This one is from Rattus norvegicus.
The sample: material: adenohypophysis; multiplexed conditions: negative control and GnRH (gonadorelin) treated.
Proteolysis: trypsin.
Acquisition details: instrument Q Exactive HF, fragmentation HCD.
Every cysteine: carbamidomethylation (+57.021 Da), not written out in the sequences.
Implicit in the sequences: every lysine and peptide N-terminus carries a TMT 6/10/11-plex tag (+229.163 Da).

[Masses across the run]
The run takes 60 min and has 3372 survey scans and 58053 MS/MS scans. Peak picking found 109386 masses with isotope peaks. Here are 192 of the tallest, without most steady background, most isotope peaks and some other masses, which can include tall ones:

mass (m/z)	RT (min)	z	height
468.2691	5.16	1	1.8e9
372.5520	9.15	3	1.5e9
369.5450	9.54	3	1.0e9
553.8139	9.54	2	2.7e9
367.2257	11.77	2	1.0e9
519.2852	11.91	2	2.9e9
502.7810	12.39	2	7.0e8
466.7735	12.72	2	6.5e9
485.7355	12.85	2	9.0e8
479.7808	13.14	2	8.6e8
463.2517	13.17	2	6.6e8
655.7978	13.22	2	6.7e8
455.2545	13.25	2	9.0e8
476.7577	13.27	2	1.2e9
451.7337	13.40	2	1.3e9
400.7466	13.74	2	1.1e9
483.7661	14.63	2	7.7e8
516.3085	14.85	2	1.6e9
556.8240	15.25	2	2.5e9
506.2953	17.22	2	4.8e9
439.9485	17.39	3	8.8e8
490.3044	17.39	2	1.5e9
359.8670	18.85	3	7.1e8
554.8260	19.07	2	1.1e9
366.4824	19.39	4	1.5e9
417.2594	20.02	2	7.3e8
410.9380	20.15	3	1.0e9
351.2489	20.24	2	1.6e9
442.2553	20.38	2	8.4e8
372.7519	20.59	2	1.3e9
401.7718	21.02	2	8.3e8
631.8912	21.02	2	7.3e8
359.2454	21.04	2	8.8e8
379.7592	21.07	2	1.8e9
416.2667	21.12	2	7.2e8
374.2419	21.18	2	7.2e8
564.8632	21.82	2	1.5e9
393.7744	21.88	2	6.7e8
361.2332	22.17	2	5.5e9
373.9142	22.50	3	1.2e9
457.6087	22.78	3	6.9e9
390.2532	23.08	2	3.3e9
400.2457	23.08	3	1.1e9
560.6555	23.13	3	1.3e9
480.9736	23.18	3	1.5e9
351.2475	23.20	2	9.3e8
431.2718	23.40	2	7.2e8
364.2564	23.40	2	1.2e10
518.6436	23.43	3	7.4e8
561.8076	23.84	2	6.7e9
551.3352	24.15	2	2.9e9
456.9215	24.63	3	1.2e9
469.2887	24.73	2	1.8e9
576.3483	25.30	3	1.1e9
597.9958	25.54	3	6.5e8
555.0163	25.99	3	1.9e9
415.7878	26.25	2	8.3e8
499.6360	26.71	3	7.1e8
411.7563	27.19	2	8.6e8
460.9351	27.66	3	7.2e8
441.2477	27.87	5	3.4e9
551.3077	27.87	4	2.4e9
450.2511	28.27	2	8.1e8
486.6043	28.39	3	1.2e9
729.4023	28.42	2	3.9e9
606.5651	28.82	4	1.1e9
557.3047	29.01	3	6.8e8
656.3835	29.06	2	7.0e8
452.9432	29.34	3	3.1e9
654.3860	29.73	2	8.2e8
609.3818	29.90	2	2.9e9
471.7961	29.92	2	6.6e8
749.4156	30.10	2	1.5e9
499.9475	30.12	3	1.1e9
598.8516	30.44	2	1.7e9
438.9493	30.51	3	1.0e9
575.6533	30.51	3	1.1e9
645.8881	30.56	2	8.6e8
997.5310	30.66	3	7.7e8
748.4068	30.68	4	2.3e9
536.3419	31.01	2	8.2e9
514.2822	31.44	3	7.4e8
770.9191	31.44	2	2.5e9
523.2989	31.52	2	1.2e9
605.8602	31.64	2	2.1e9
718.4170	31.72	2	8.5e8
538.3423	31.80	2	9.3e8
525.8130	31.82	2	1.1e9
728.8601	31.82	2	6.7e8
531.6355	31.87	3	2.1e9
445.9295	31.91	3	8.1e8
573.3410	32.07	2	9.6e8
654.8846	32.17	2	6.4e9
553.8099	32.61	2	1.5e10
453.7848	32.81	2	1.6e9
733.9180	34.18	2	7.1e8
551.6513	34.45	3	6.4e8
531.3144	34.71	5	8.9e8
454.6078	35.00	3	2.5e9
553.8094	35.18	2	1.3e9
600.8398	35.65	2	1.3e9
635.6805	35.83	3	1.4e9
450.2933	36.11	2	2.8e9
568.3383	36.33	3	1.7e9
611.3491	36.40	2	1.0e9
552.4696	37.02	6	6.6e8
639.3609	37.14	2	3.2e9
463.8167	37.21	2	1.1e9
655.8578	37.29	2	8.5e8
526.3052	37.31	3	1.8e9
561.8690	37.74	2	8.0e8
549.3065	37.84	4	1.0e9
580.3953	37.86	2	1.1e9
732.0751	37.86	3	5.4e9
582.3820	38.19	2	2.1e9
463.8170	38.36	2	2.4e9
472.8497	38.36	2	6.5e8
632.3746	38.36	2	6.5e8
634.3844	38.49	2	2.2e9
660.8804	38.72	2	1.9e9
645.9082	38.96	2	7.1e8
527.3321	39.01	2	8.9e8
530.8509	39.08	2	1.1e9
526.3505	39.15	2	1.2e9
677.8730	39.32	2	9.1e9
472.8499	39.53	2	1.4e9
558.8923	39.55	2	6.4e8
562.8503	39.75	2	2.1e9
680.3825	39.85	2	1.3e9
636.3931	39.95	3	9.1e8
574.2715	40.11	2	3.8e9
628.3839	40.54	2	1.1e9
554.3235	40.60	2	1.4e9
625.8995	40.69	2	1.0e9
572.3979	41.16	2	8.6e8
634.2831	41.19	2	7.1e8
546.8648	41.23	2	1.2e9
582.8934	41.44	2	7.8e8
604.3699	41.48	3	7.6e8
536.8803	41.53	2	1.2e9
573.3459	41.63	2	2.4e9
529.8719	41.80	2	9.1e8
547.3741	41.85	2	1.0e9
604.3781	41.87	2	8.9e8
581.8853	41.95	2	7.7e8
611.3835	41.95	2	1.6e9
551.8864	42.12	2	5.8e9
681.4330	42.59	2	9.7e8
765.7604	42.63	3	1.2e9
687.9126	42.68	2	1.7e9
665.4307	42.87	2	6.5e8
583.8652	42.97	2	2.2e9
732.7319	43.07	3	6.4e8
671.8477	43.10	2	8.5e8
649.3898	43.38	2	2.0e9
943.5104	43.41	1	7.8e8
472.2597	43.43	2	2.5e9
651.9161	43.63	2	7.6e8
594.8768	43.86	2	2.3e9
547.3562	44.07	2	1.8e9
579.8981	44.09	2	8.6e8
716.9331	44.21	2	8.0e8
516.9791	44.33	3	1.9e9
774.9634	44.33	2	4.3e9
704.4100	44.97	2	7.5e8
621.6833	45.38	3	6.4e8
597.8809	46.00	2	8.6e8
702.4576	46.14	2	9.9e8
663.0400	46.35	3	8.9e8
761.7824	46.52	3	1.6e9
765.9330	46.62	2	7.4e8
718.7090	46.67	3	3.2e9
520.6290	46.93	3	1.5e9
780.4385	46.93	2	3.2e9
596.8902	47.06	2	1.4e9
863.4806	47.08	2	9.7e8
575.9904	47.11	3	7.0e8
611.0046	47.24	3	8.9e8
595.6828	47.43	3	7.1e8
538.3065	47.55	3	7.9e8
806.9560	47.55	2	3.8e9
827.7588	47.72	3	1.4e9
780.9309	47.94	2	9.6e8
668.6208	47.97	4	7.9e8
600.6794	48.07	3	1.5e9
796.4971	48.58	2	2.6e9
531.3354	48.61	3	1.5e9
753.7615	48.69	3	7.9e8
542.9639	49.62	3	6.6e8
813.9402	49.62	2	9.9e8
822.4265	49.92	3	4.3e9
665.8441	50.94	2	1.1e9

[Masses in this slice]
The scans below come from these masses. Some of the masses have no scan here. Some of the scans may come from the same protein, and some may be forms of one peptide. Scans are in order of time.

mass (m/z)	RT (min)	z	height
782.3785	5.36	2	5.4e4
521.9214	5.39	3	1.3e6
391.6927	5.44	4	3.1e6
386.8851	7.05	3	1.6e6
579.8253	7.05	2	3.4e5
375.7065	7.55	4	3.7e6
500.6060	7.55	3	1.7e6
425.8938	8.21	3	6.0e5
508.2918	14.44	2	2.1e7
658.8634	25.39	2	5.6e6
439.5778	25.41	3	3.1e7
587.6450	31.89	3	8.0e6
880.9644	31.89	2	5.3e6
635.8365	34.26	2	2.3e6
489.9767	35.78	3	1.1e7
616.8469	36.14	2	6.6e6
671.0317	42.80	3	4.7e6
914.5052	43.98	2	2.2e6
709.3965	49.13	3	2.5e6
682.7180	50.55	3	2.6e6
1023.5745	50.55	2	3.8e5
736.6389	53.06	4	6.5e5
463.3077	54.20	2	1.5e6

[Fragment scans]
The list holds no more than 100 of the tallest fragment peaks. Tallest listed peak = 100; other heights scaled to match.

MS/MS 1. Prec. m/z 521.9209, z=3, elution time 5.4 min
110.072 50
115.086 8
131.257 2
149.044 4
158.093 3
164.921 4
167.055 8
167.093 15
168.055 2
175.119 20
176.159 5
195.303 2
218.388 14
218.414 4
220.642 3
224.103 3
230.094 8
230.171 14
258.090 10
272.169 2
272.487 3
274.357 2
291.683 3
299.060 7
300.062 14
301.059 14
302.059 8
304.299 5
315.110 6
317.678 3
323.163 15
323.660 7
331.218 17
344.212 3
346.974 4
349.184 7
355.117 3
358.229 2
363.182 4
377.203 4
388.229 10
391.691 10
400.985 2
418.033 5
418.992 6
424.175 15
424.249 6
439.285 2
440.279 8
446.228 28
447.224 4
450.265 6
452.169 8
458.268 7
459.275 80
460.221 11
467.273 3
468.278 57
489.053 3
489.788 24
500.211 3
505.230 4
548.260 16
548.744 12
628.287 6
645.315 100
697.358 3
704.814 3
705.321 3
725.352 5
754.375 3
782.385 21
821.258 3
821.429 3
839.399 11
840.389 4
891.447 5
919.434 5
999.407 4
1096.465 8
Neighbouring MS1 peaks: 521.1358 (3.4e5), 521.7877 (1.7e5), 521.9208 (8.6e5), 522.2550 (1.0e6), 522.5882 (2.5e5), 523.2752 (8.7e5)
ID: THPCGHPCGGVR (99%)
From: RCR-type E3 ubiquitin transferase (Mycbp2, A0A8I6A2N3)
Fragment ions: 110.072 immonium H; 158.093 y1-NH3; 175.119 y1; 230.094 int. PC-CO; 230.171 whole tag; 258.090 int. PC; 315.110 int. PCG; 323.163 y6^2; 331.218 b1; 355.117 int. CGH; 363.182 b4^2; 388.229 y4; 391.691 b5^2; 440.279 a2; 450.265 b2-H2O; 452.169 int. HPCG; 460.221 b6^2; 468.278 b2; 500.211 y9^2; 548.260 y5; 548.744 y10^2; 628.287 y6-NH3; 645.315 y6; 697.358 a4; 725.352 b4; 782.385 b5; 839.399 y8; 891.447 a6; 919.434 b6; 999.407 y9; 1096.465 y10

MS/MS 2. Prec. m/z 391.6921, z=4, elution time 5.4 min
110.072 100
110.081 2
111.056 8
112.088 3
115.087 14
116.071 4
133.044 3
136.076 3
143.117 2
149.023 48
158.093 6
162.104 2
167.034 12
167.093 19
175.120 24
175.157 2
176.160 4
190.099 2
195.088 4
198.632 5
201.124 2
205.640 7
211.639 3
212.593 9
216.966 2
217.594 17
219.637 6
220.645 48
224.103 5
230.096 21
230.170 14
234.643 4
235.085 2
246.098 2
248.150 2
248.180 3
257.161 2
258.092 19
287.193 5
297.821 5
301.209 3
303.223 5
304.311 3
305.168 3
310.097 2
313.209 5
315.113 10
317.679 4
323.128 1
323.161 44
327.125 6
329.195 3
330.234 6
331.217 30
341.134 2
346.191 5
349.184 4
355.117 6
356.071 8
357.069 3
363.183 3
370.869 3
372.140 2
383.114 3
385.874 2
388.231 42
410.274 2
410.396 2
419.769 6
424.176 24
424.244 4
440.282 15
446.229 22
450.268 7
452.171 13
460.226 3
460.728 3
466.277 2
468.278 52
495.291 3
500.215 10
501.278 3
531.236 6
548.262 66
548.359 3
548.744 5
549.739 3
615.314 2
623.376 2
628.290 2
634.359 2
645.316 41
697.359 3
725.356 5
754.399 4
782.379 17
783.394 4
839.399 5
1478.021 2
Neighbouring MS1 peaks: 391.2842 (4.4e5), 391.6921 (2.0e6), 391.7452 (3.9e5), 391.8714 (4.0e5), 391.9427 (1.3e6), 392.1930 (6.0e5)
The same neutral mass as scan 1, in a different charge state and at about the same time. The peaks in common include scan 1's y1, y4, y5, y6, y6^2, y8, y9^2 and y10^2.
ID: THPCGHPCGGVR (99%)
From: RCR-type E3 ubiquitin transferase (Mycbp2, A0A8I6A2N3)
Fragment ions: 110.072 immonium H; 112.088 immonium R-NH3; 133.044 immonium C(cam); 158.093 y1-NH3; 167.093 int. GH-CO; 175.120 y1; 195.088 int. GH; 230.096 int. PC-CO; 230.170 whole tag; 234.643 b2^2; 257.161 y2-NH3; 258.092 int. PC; 303.223 a1; 315.113 int. PCG; 323.161 y6^2; 331.217 b1; 355.117 int. CGH; 363.183 b4^2; 388.231 y4; 440.282 a2; 450.268 b2-H2O; 452.171 int. HPCG; 460.226 b6^2; 460.728 b6^2 iso1; 468.278 b2; 500.215 y9^2; 531.236 y5-NH3; 548.262 y5; 548.744 y10^2; 628.290 y6-NH3; 645.316 y6; 725.356 b4; 782.379 b5; 839.399 y8

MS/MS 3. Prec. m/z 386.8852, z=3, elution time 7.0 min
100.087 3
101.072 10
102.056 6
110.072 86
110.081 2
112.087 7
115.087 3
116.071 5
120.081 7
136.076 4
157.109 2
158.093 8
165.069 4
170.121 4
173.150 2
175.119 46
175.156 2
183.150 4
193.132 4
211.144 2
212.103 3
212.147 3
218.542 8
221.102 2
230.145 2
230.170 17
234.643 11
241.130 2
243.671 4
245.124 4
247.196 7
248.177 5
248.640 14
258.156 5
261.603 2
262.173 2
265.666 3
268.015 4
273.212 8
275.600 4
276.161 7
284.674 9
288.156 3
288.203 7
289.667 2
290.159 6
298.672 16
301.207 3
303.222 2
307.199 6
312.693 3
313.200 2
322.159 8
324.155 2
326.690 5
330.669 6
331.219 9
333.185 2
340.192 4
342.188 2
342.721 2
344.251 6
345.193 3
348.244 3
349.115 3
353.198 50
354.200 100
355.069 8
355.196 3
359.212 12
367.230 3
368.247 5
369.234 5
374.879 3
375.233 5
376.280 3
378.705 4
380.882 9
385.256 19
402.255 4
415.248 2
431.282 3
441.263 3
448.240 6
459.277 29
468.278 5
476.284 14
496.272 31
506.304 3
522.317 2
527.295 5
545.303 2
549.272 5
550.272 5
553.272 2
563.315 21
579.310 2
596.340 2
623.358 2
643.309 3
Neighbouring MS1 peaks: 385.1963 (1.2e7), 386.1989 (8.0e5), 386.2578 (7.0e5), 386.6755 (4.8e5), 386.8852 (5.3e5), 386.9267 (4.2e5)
ID: TQHSTLSR (99%)
From: Syntaxin-1A (Stx1a, P32851) (or a close relative)
Fragment ions: 101.072 immonium Q; 110.072 immonium H; 112.087 immonium R-NH3; 157.109 y1-H2O; 158.093 y1-NH3; 175.119 y1; 230.170 whole tag; 245.124 y2-NH3; 289.667 b3-H2O^2; 290.159 b3-NH3^2; 298.672 b3^2; 303.222 a1; 331.219 b1; 333.185 b4-H2O^2; 342.188 b4^2; 375.233 y3; 380.882 p-H2O^3; 431.282 a2; 441.263 b2-H2O; 459.277 b2; 476.284 y4; 545.303 y5-H2O; 563.315 y5; 579.310 b3-NH3; 596.340 b3

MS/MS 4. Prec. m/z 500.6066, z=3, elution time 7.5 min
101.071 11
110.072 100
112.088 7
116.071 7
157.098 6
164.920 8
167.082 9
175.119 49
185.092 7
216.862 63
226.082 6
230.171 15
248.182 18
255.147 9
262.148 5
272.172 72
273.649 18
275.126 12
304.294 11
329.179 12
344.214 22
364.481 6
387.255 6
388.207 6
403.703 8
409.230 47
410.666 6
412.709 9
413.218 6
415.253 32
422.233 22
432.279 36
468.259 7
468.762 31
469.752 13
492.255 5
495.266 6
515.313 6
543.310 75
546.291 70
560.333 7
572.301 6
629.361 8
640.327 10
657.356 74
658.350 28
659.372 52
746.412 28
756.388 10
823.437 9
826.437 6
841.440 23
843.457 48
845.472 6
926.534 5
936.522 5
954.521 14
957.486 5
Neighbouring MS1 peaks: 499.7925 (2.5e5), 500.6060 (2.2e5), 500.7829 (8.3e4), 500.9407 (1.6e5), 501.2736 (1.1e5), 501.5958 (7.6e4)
ID: NAQNPSLHHPR (99%)
From: E3 ubiquitin-protein ligase UBR5 (Ubr5, Q62671)
Fragment ions: 101.071 immonium Q; 110.072 immonium H; 112.088 immonium R-NH3; 157.098 int. PS-CO; 167.082 int. PS-H2O; 175.119 y1; 185.092 int. PS; 230.171 whole tag; 255.147 y2-NH3; 272.172 y2; 273.649 y4^2; 275.126 int. HH; 344.214 b1; 387.255 a2; 388.207 int. LHH; 409.230 y3; 415.253 b2; 422.233 y7^2; 515.313 a3; 543.310 b3; 546.291 y4; 629.361 a4; 640.327 b4-NH3; 657.356 b4; 659.372 y5; 746.412 y6; 823.437 b6-H2O; 826.437 y7-NH3; 841.440 b6; 843.457 y7; 936.522 b7-H2O; 954.521 b7

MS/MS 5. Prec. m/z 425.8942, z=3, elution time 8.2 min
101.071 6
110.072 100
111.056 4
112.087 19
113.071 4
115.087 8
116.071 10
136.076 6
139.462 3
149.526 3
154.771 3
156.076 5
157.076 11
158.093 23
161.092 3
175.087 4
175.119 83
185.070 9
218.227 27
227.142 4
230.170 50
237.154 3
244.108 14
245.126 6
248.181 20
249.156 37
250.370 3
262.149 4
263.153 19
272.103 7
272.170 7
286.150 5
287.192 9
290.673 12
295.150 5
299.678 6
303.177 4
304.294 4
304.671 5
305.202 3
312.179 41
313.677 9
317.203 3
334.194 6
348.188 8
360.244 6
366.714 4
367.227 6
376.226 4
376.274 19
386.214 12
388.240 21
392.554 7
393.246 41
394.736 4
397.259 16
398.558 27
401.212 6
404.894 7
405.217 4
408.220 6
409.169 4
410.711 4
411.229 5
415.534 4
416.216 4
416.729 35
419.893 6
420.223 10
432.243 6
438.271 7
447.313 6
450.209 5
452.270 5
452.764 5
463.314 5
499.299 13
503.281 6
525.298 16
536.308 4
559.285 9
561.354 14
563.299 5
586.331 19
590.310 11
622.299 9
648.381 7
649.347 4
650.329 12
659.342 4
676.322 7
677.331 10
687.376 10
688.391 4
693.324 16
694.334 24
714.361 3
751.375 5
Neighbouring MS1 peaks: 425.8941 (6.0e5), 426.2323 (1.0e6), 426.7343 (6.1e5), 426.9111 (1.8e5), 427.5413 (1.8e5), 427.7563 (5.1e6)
ID: GTHTSLM(+15.99)QR (99%)
From: E3 ubiquitin-protein ligase UBR5 (Ubr5, Q62671)
Fragment ions: 101.071 immonium Q; 110.072 immonium H; 112.087 immonium R-NH3; 158.093 y1-NH3; 175.119 y1; 230.170 whole tag; 263.153 b3^2; 286.150 y2-NH3; 287.192 b1; 303.177 y2; 304.671 b4-H2O^2; 313.677 b4^2; 348.188 b5-H2O^2; 360.244 a2; 386.214 y3-CH4SO; 388.240 b2; 419.893 p-H2O^3; 420.223 p-NH3^3; 450.209 y3; 499.299 y4-CH4SO; 525.298 b3; 563.299 y4; 586.331 y5-CH4SO; 650.329 y5; 687.376 y6-CH4SO; 751.375 y6

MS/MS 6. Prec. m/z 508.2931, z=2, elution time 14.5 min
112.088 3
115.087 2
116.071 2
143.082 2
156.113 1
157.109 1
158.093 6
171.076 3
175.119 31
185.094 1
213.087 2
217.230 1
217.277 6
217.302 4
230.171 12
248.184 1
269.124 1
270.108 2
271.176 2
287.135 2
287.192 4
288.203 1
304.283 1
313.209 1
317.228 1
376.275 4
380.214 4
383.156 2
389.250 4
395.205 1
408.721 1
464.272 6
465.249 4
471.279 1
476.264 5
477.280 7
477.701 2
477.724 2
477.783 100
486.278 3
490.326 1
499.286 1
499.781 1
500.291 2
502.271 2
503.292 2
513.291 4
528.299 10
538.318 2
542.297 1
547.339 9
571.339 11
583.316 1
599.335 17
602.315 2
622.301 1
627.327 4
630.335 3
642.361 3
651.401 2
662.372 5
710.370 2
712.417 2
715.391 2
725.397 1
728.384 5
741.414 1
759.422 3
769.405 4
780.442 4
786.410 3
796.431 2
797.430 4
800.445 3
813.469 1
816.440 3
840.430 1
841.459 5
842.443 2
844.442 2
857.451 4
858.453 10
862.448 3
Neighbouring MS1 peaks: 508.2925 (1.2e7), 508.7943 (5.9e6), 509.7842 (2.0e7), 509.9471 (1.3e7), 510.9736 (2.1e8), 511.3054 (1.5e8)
ID: GPENTLR (95%)
From: RCR-type E3 ubiquitin transferase (Mycbp2, A0A8I6A2N3)
Fragment ions: 112.088 immonium R-NH3; 157.109 y1-H2O; 158.093 y1-NH3; 175.119 y1; 230.171 whole tag; 271.176 y2-NH3; 287.192 b1; 288.203 y2; 389.250 y3; 499.286 p-H2O^2; 499.781 p-NH3^2; 503.292 y4; 513.291 b3; 599.335 a4; 627.327 b4; 710.370 b5-H2O; 728.384 b5; 813.469 a6; 841.459 b6

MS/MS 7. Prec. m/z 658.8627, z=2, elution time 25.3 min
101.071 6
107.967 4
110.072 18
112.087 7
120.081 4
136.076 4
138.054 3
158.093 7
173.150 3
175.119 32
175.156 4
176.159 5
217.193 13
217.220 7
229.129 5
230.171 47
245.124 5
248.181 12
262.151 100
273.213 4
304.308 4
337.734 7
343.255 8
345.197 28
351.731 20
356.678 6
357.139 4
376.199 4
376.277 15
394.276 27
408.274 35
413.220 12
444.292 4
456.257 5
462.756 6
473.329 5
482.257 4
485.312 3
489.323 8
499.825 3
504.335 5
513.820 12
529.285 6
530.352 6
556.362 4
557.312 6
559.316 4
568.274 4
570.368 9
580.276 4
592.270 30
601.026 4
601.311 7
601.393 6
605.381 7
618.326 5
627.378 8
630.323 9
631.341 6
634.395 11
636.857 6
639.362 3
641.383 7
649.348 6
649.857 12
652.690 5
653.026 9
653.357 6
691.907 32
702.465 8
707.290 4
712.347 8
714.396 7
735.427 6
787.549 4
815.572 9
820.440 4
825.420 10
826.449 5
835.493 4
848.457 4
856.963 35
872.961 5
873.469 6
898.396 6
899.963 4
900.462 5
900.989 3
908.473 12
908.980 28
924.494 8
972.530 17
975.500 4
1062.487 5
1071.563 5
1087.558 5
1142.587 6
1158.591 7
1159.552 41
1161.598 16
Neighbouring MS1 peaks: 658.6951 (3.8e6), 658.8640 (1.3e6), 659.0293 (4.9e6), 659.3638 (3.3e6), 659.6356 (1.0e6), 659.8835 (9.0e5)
ID: DHTEIVFAR (99%)
From: Sodium/potassium-transporting ATPase subunit alpha-2 (Atp1a2, P06686)
Fragment ions: 110.072 immonium H; 112.087 immonium R-NH3; 120.081 immonium F; 158.093 y1-NH3; 175.119 y1; 229.129 y2-NH3; 230.171 whole tag; 345.197 b1; 356.678 b4^2; 376.199 y3-NH3; 413.220 b5^2; 462.756 b6^2; 482.257 b2; 605.381 y5; 649.857 p-H2O^2; 712.347 b4; 825.420 b5; 924.494 b6; 972.530 y8; 1071.563 b7

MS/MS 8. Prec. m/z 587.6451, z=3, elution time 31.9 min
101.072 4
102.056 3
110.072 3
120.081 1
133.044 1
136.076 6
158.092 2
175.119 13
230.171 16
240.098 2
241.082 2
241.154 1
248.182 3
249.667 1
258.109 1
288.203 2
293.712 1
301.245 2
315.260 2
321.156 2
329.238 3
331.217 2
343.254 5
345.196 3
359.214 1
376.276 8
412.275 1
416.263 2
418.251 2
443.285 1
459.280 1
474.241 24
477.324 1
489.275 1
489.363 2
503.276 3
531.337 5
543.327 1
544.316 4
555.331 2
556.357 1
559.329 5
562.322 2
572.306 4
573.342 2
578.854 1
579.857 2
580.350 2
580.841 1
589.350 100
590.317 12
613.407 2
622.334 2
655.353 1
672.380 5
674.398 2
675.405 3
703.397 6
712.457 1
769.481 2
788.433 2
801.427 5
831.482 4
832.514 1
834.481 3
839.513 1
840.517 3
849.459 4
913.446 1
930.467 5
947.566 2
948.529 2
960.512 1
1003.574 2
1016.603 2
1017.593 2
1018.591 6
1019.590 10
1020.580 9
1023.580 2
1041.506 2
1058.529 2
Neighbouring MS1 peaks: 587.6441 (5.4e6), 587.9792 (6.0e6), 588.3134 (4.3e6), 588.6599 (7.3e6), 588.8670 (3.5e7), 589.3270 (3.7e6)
ID: ICSLQEEQQQLR (99%)
From: RUN and FYVE domain-containing protein 1 (Rufy1, F1LR42)
Fragment ions: 101.072 immonium Q; 102.056 immonium E; 133.044 immonium C(cam); 158.092 y1-NH3; 175.119 y1; 230.171 whole tag; 288.203 y2; 315.260 a1; 343.254 b1; 416.263 y3; 544.316 y4; 562.322 a3; 572.306 b3-H2O; 590.317 b3; 655.353 y5-NH3; 672.380 y5; 675.405 a4; 703.397 b4; 801.427 y6; 913.446 y7-NH3; 930.467 y7; 960.512 b6; 1041.506 y8-NH3; 1058.529 y8

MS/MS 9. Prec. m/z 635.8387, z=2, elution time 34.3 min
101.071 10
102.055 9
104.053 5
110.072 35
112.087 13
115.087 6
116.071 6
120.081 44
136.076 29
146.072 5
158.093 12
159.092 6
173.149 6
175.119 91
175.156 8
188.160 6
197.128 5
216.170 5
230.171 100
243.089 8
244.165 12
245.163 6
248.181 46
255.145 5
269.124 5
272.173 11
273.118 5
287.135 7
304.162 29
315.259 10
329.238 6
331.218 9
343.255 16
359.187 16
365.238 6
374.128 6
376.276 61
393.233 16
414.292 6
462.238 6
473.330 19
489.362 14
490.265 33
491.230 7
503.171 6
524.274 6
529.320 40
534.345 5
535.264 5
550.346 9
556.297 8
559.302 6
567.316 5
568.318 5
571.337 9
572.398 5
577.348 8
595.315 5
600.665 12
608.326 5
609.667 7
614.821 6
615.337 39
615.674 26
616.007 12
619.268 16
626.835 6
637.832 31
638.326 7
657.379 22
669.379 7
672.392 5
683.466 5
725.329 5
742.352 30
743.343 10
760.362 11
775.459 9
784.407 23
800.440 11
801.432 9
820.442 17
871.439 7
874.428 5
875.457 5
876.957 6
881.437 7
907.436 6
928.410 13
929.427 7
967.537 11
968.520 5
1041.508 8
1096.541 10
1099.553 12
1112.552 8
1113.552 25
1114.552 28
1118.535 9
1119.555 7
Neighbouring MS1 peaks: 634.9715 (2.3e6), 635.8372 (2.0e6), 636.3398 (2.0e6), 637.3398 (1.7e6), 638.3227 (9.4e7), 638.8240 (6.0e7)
ID: LADQYFER (99%)
From: Centrosomal protein POC5 (Poc5, Q4V891)
Fragment ions: 101.071 immonium Q; 102.055 immonium E; 112.087 immonium R-NH3; 120.081 immonium F; 136.076 immonium Y; 158.093 y1-NH3; 175.119 y1; 230.171 whole tag; 287.135 y2-NH3; 304.162 y2; 315.259 a1; 343.255 b1; 414.292 b2; 529.320 b3; 626.835 p-H2O^2; 657.379 b4; 725.329 y5-NH3; 742.352 y5; 820.442 b5; 928.410 y7

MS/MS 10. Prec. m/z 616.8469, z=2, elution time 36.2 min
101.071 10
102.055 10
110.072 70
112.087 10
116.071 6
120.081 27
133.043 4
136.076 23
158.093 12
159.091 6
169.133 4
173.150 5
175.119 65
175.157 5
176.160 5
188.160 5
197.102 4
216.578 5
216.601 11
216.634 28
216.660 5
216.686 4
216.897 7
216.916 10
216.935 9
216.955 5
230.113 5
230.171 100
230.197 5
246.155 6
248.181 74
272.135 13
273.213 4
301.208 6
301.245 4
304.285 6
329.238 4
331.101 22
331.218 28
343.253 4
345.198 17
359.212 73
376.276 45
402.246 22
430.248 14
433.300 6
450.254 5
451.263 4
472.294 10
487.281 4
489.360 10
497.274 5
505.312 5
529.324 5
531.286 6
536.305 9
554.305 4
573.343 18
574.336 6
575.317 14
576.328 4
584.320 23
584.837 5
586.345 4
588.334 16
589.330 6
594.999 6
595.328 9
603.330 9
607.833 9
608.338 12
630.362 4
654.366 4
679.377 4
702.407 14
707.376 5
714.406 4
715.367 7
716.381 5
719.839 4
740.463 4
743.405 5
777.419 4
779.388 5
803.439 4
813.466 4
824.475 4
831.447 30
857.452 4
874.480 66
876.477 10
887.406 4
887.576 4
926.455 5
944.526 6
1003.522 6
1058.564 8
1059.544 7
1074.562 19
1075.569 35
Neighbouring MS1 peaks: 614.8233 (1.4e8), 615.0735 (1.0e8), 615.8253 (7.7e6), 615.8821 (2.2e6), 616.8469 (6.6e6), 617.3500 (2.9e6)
ID: EPFVELNR (99%)
From: Required for meiotic nuclear division 5 homolog A (Rmnd5a, A0ABK0M194)
Fragment ions: 102.055 immonium E; 112.087 immonium R-NH3; 120.081 immonium F; 158.093 y1-NH3; 175.119 y1; 230.171 whole tag; 272.135 y2-NH3; 331.218 a1; 359.212 b1; 402.246 y3; 531.286 y4; 603.330 b3; 607.833 p-H2O^2; 608.338 p-NH3^2; 630.362 y5; 702.407 b4; 777.419 y6; 831.447 b5; 857.452 y7-NH3; 874.480 y7; 944.526 b6; 1058.564 b7

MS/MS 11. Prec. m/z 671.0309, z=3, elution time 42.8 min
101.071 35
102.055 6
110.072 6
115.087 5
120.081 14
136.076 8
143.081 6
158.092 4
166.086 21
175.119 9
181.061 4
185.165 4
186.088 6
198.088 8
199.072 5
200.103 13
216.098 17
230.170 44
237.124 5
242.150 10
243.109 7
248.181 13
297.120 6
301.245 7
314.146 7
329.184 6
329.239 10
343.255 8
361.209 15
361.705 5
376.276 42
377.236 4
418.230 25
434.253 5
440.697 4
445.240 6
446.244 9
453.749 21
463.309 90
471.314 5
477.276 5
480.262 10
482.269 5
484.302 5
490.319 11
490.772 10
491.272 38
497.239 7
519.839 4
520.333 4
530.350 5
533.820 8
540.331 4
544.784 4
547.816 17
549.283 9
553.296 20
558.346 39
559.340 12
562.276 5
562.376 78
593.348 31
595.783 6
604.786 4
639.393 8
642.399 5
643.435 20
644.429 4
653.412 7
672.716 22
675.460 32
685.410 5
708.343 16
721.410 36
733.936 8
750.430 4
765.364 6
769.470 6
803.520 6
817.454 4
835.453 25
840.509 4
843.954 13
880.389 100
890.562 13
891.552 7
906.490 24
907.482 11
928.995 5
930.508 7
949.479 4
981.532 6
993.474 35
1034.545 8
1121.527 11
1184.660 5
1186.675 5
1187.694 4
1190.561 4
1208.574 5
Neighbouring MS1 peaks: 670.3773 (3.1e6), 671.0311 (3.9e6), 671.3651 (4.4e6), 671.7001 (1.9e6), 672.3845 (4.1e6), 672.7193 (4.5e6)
ID: SEFDGDLQSQLVSK (99%)
From: RCR-type E3 ubiquitin transferase (Mycbp2, A0A8I6A2N3)
Fragment ions: 101.071 immonium Q; 102.055 immonium E; 120.081 immonium F; 230.170 whole tag; 329.184 int. LQS; 376.276 y1; 446.244 b2; 463.309 y2; 562.376 y3; 675.460 y4; 708.343 b4; 765.364 b5; 803.520 y5; 880.389 b6; 890.562 y6; 993.474 b7; 1121.527 b8; 1190.561 b9-H2O; 1208.574 b9

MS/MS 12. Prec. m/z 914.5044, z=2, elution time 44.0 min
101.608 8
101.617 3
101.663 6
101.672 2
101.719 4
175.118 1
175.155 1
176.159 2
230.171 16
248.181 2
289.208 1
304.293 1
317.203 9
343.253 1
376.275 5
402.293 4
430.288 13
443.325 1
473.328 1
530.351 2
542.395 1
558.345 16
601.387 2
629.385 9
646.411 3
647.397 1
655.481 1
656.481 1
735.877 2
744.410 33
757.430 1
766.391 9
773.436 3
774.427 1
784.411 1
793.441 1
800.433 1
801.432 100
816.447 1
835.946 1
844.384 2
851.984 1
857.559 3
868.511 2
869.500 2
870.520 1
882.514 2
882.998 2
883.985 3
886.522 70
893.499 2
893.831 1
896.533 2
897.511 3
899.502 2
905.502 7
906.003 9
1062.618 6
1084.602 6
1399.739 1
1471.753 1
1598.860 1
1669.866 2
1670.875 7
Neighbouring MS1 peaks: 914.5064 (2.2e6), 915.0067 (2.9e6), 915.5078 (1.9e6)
ID: SIQADGLVWGSSK, carrying a sodium ion in place of a proton (+21.982 Da) at an undetermined site (90%)
From: Elongation factor 1-beta (Eef1b2, A6IPG1)
Fragment ions: 230.171 whole tag; 289.208 a1; 317.203 b1; 376.275 y1; 402.293 a2; 430.288 b2; 530.351 a3; 558.345 b3; 601.387 a4; 629.385 b4; 766.391 b5; 793.441 y5; 905.502 p-H2O^2; 906.003 p-H2O^2 iso1; 1062.618 y8

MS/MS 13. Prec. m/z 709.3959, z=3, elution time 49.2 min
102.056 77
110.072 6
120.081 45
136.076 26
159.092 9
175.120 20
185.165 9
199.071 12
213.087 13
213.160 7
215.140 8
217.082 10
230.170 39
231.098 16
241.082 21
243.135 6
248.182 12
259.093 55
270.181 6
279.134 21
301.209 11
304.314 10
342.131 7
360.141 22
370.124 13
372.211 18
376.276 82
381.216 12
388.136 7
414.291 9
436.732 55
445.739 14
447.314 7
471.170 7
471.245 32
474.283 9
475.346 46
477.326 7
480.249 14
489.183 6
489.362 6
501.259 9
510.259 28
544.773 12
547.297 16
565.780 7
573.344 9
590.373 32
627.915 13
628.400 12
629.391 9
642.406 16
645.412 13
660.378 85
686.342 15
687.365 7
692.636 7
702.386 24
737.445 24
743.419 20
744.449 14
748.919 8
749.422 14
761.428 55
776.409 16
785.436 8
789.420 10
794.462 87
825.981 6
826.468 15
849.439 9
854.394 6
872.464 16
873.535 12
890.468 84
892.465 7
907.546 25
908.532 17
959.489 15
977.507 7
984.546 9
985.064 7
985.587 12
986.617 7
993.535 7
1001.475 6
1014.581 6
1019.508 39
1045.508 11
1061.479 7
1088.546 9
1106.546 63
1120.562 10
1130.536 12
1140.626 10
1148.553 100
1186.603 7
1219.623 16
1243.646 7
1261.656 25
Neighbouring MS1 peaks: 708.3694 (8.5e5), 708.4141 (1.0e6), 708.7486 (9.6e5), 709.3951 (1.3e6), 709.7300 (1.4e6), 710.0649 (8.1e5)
ID: TELESTSEILGFDVK (99%)
From: M-phase phosphoprotein 8 (Mphosph8, G3V8T1)
Fragment ions: 102.056 immonium E; 120.081 immonium F; 230.170 whole tag; 376.276 y1; 475.346 y2; 573.344 b3; 590.373 y3; 660.378 y10-H2O^2; 702.386 b4; 737.445 y4; 761.428 a5; 789.420 b5; 794.462 y5; 872.464 b6-H2O; 890.468 b6; 907.546 y6; 959.489 b7-H2O; 977.507 b7; 1106.546 b8; 1219.623 b9

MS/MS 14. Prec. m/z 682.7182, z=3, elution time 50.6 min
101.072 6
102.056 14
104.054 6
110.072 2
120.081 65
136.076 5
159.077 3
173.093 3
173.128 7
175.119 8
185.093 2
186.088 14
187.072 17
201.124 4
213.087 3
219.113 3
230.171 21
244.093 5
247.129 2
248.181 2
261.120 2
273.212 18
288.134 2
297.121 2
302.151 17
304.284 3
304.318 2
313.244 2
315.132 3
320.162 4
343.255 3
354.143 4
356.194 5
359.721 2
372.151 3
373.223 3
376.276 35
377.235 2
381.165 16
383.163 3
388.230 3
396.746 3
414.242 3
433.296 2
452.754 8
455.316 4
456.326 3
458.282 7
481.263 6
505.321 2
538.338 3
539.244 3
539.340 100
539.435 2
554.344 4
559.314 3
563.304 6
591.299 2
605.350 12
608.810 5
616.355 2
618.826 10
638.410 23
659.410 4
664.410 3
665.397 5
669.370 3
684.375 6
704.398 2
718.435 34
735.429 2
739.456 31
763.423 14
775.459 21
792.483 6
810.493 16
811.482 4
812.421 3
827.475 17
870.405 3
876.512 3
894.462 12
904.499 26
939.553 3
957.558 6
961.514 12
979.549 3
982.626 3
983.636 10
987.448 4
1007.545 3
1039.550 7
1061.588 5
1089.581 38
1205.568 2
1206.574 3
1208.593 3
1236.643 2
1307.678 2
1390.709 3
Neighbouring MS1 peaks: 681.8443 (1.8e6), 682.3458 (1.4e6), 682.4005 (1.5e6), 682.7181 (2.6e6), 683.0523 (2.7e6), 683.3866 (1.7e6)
ID: LDFLGEGQFATVYK (99%)
From: Cyclin-dependent kinase 7 (Cdk7, P51952)
Fragment ions: 101.072 immonium Q; 102.056 immonium E; 120.081 immonium F; 136.076 immonium Y; 159.077 int. GE-CO; 173.093 int. AT; 173.128 int. TV-CO; 186.088 int. GQ; 187.072 int. GE; 201.124 int. TV; 219.113 int. FA; 230.171 whole tag; 244.093 int. GEG; 297.121 int. EGQ-H2O; 302.151 int. FAT-H2O; 315.132 int. EGQ; 320.162 int. FAT; 343.255 b1; 372.151 int. GEGQ; 376.276 y1; 396.746 y5-H2O^2; 458.282 b2; 539.340 y2; 605.350 b3; 638.410 y3; 718.435 b4; 739.456 y4; 775.459 b5; 792.483 y5-H2O; 810.493 y5; 904.499 b6; 939.553 y6-H2O; 957.558 y6; 961.514 b7; 1061.588 a8; 1089.581 b8; 1236.643 b9; 1307.678 b10; 1390.709 b11-H2O

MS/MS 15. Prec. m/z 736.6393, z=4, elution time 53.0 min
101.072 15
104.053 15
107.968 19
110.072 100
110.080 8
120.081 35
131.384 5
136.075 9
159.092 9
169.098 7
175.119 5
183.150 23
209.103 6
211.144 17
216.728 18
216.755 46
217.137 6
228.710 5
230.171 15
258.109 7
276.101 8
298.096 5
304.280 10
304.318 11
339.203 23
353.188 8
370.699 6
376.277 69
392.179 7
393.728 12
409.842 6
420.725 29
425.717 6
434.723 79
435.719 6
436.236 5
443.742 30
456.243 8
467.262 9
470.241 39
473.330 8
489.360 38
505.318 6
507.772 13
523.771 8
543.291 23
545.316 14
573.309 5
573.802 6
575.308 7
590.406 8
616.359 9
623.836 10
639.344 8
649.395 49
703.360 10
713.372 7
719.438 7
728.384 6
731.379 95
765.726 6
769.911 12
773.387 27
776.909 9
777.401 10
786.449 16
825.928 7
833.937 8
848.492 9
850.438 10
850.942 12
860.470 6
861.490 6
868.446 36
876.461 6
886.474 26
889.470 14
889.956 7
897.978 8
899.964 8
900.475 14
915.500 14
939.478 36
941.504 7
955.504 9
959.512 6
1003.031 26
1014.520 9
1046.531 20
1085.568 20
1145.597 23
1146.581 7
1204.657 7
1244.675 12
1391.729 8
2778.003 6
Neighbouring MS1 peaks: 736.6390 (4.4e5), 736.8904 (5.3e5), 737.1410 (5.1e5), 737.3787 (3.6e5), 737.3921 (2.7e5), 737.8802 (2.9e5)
ID: SLDADHAPLQQFFVVMEHCLK (99%)
From: RUN and FYVE domain-containing protein 1 (Rufy1, F1LR42)
Fragment ions: 101.072 immonium Q; 104.053 immonium M; 110.072 immonium H; 120.081 immonium F; 169.098 int. AP; 183.150 int. PL-CO; 209.103 int. HA; 211.144 int. PL; 230.171 whole tag; 298.096 int. HC; 339.203 int. PLQ; 376.277 y1; 393.728 y4^2; 425.717 b6-H2O^2; 434.723 b6^2; 467.262 int. PLQQ; 470.241 b7^2; 489.360 y2; 523.771 y6^2; 545.316 b3; 573.309 y7^2; 575.308 b9^2; 616.359 b4; 639.344 b10^2; 649.395 y3; 703.360 b11^2; 713.372 b5-H2O; 731.379 b5; 765.726 b18^3; 769.911 y10^2; 776.909 b12^2; 786.449 y4; 833.937 y11^2; 850.438 b13^2; 850.942 b13^2 iso1; 868.446 b6; 876.461 y20^3; 897.978 y12^2; 899.964 b14^2; 915.500 y5; 939.478 b7; 1003.031 y14^2; 1046.531 y6; 1145.597 y7; 1244.675 y8; 1391.729 y9

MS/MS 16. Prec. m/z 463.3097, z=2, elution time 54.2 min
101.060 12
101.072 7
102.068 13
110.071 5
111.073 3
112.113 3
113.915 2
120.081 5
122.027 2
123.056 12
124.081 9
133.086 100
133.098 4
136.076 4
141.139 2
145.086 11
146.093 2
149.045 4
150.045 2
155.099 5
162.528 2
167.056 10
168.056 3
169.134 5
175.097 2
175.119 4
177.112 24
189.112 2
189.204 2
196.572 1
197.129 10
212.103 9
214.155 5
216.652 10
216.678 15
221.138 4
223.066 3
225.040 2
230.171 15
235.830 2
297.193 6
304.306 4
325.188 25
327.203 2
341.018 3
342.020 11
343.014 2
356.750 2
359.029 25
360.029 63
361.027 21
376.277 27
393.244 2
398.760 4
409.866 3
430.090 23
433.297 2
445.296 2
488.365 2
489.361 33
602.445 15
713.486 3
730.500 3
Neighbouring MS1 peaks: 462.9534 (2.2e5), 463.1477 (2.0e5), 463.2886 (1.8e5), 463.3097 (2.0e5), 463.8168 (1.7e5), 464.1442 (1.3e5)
ID: no reliable match

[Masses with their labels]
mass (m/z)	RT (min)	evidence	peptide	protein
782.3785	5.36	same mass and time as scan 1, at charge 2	THPCGHPCGGVR	Mycbp2
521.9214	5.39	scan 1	THPCGHPCGGVR	Mycbp2
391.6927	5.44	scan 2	THPCGHPCGGVR	Mycbp2
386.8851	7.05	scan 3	TQHSTLSR	Stx1a (or a close relative)
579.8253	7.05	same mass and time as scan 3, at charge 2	TQHSTLSR	Stx1a (or a close relative)
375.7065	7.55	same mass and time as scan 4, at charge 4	NAQNPSLHHPR	Ubr5
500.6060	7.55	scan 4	NAQNPSLHHPR	Ubr5
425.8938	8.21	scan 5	GTHTSLM(+15.99)QR	Ubr5
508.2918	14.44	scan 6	GPENTLR	Mycbp2
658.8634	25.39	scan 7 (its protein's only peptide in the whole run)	DHTEIVFAR	Atp1a2 (rests on one peptide)
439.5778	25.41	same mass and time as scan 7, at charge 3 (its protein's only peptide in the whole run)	DHTEIVFAR	Atp1a2 (rests on one peptide)
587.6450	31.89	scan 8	ICSLQEEQQQLR	Rufy1
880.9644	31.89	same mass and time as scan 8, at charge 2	ICSLQEEQQQLR	Rufy1
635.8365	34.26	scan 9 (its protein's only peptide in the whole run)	LADQYFER	Poc5 (rests on one peptide)
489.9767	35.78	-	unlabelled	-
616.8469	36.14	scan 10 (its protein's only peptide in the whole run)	EPFVELNR	Rmnd5a (rests on one peptide)
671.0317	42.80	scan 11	SEFDGDLQSQLVSK	Mycbp2
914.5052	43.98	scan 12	SIQADGLVWGSSK and a sodium ion in place of a proton (+21.982 Da), position not fixed by the fragments	Eef1b2
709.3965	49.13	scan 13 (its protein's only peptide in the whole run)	TELESTSEILGFDVK	Mphosph8 (rests on one peptide)
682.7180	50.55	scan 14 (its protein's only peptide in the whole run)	LDFLGEGQFATVYK	Cdk7 (rests on one peptide)
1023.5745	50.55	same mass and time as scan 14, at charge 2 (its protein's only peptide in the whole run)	LDFLGEGQFATVYK	Cdk7 (rests on one peptide)
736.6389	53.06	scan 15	SLDADHAPLQQFFVVMEHCLK	Rufy1
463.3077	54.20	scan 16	unlabelled	-

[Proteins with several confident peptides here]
- Scans 1, 2, 6 and 11: 3 peptides of RCR-type E3 ubiquitin transferase (Mycbp2, A0A8I6A2N3). These scans cover residues 1998-2011, 4047-4053 and 4577-4588 of its 4865 residues.
- Scans 4 and 5: 2 peptides of E3 ubiquitin-protein ligase UBR5 (Ubr5, Q62671). These scans cover residues 393-403 and 2311-2319 of its 2788 residues.
- Scans 8 and 15: 2 peptides of RUN and FYVE domain-containing protein 1 (Rufy1, F1LR42). These scans cover residues 140-160 and 353-364 of its 711 residues.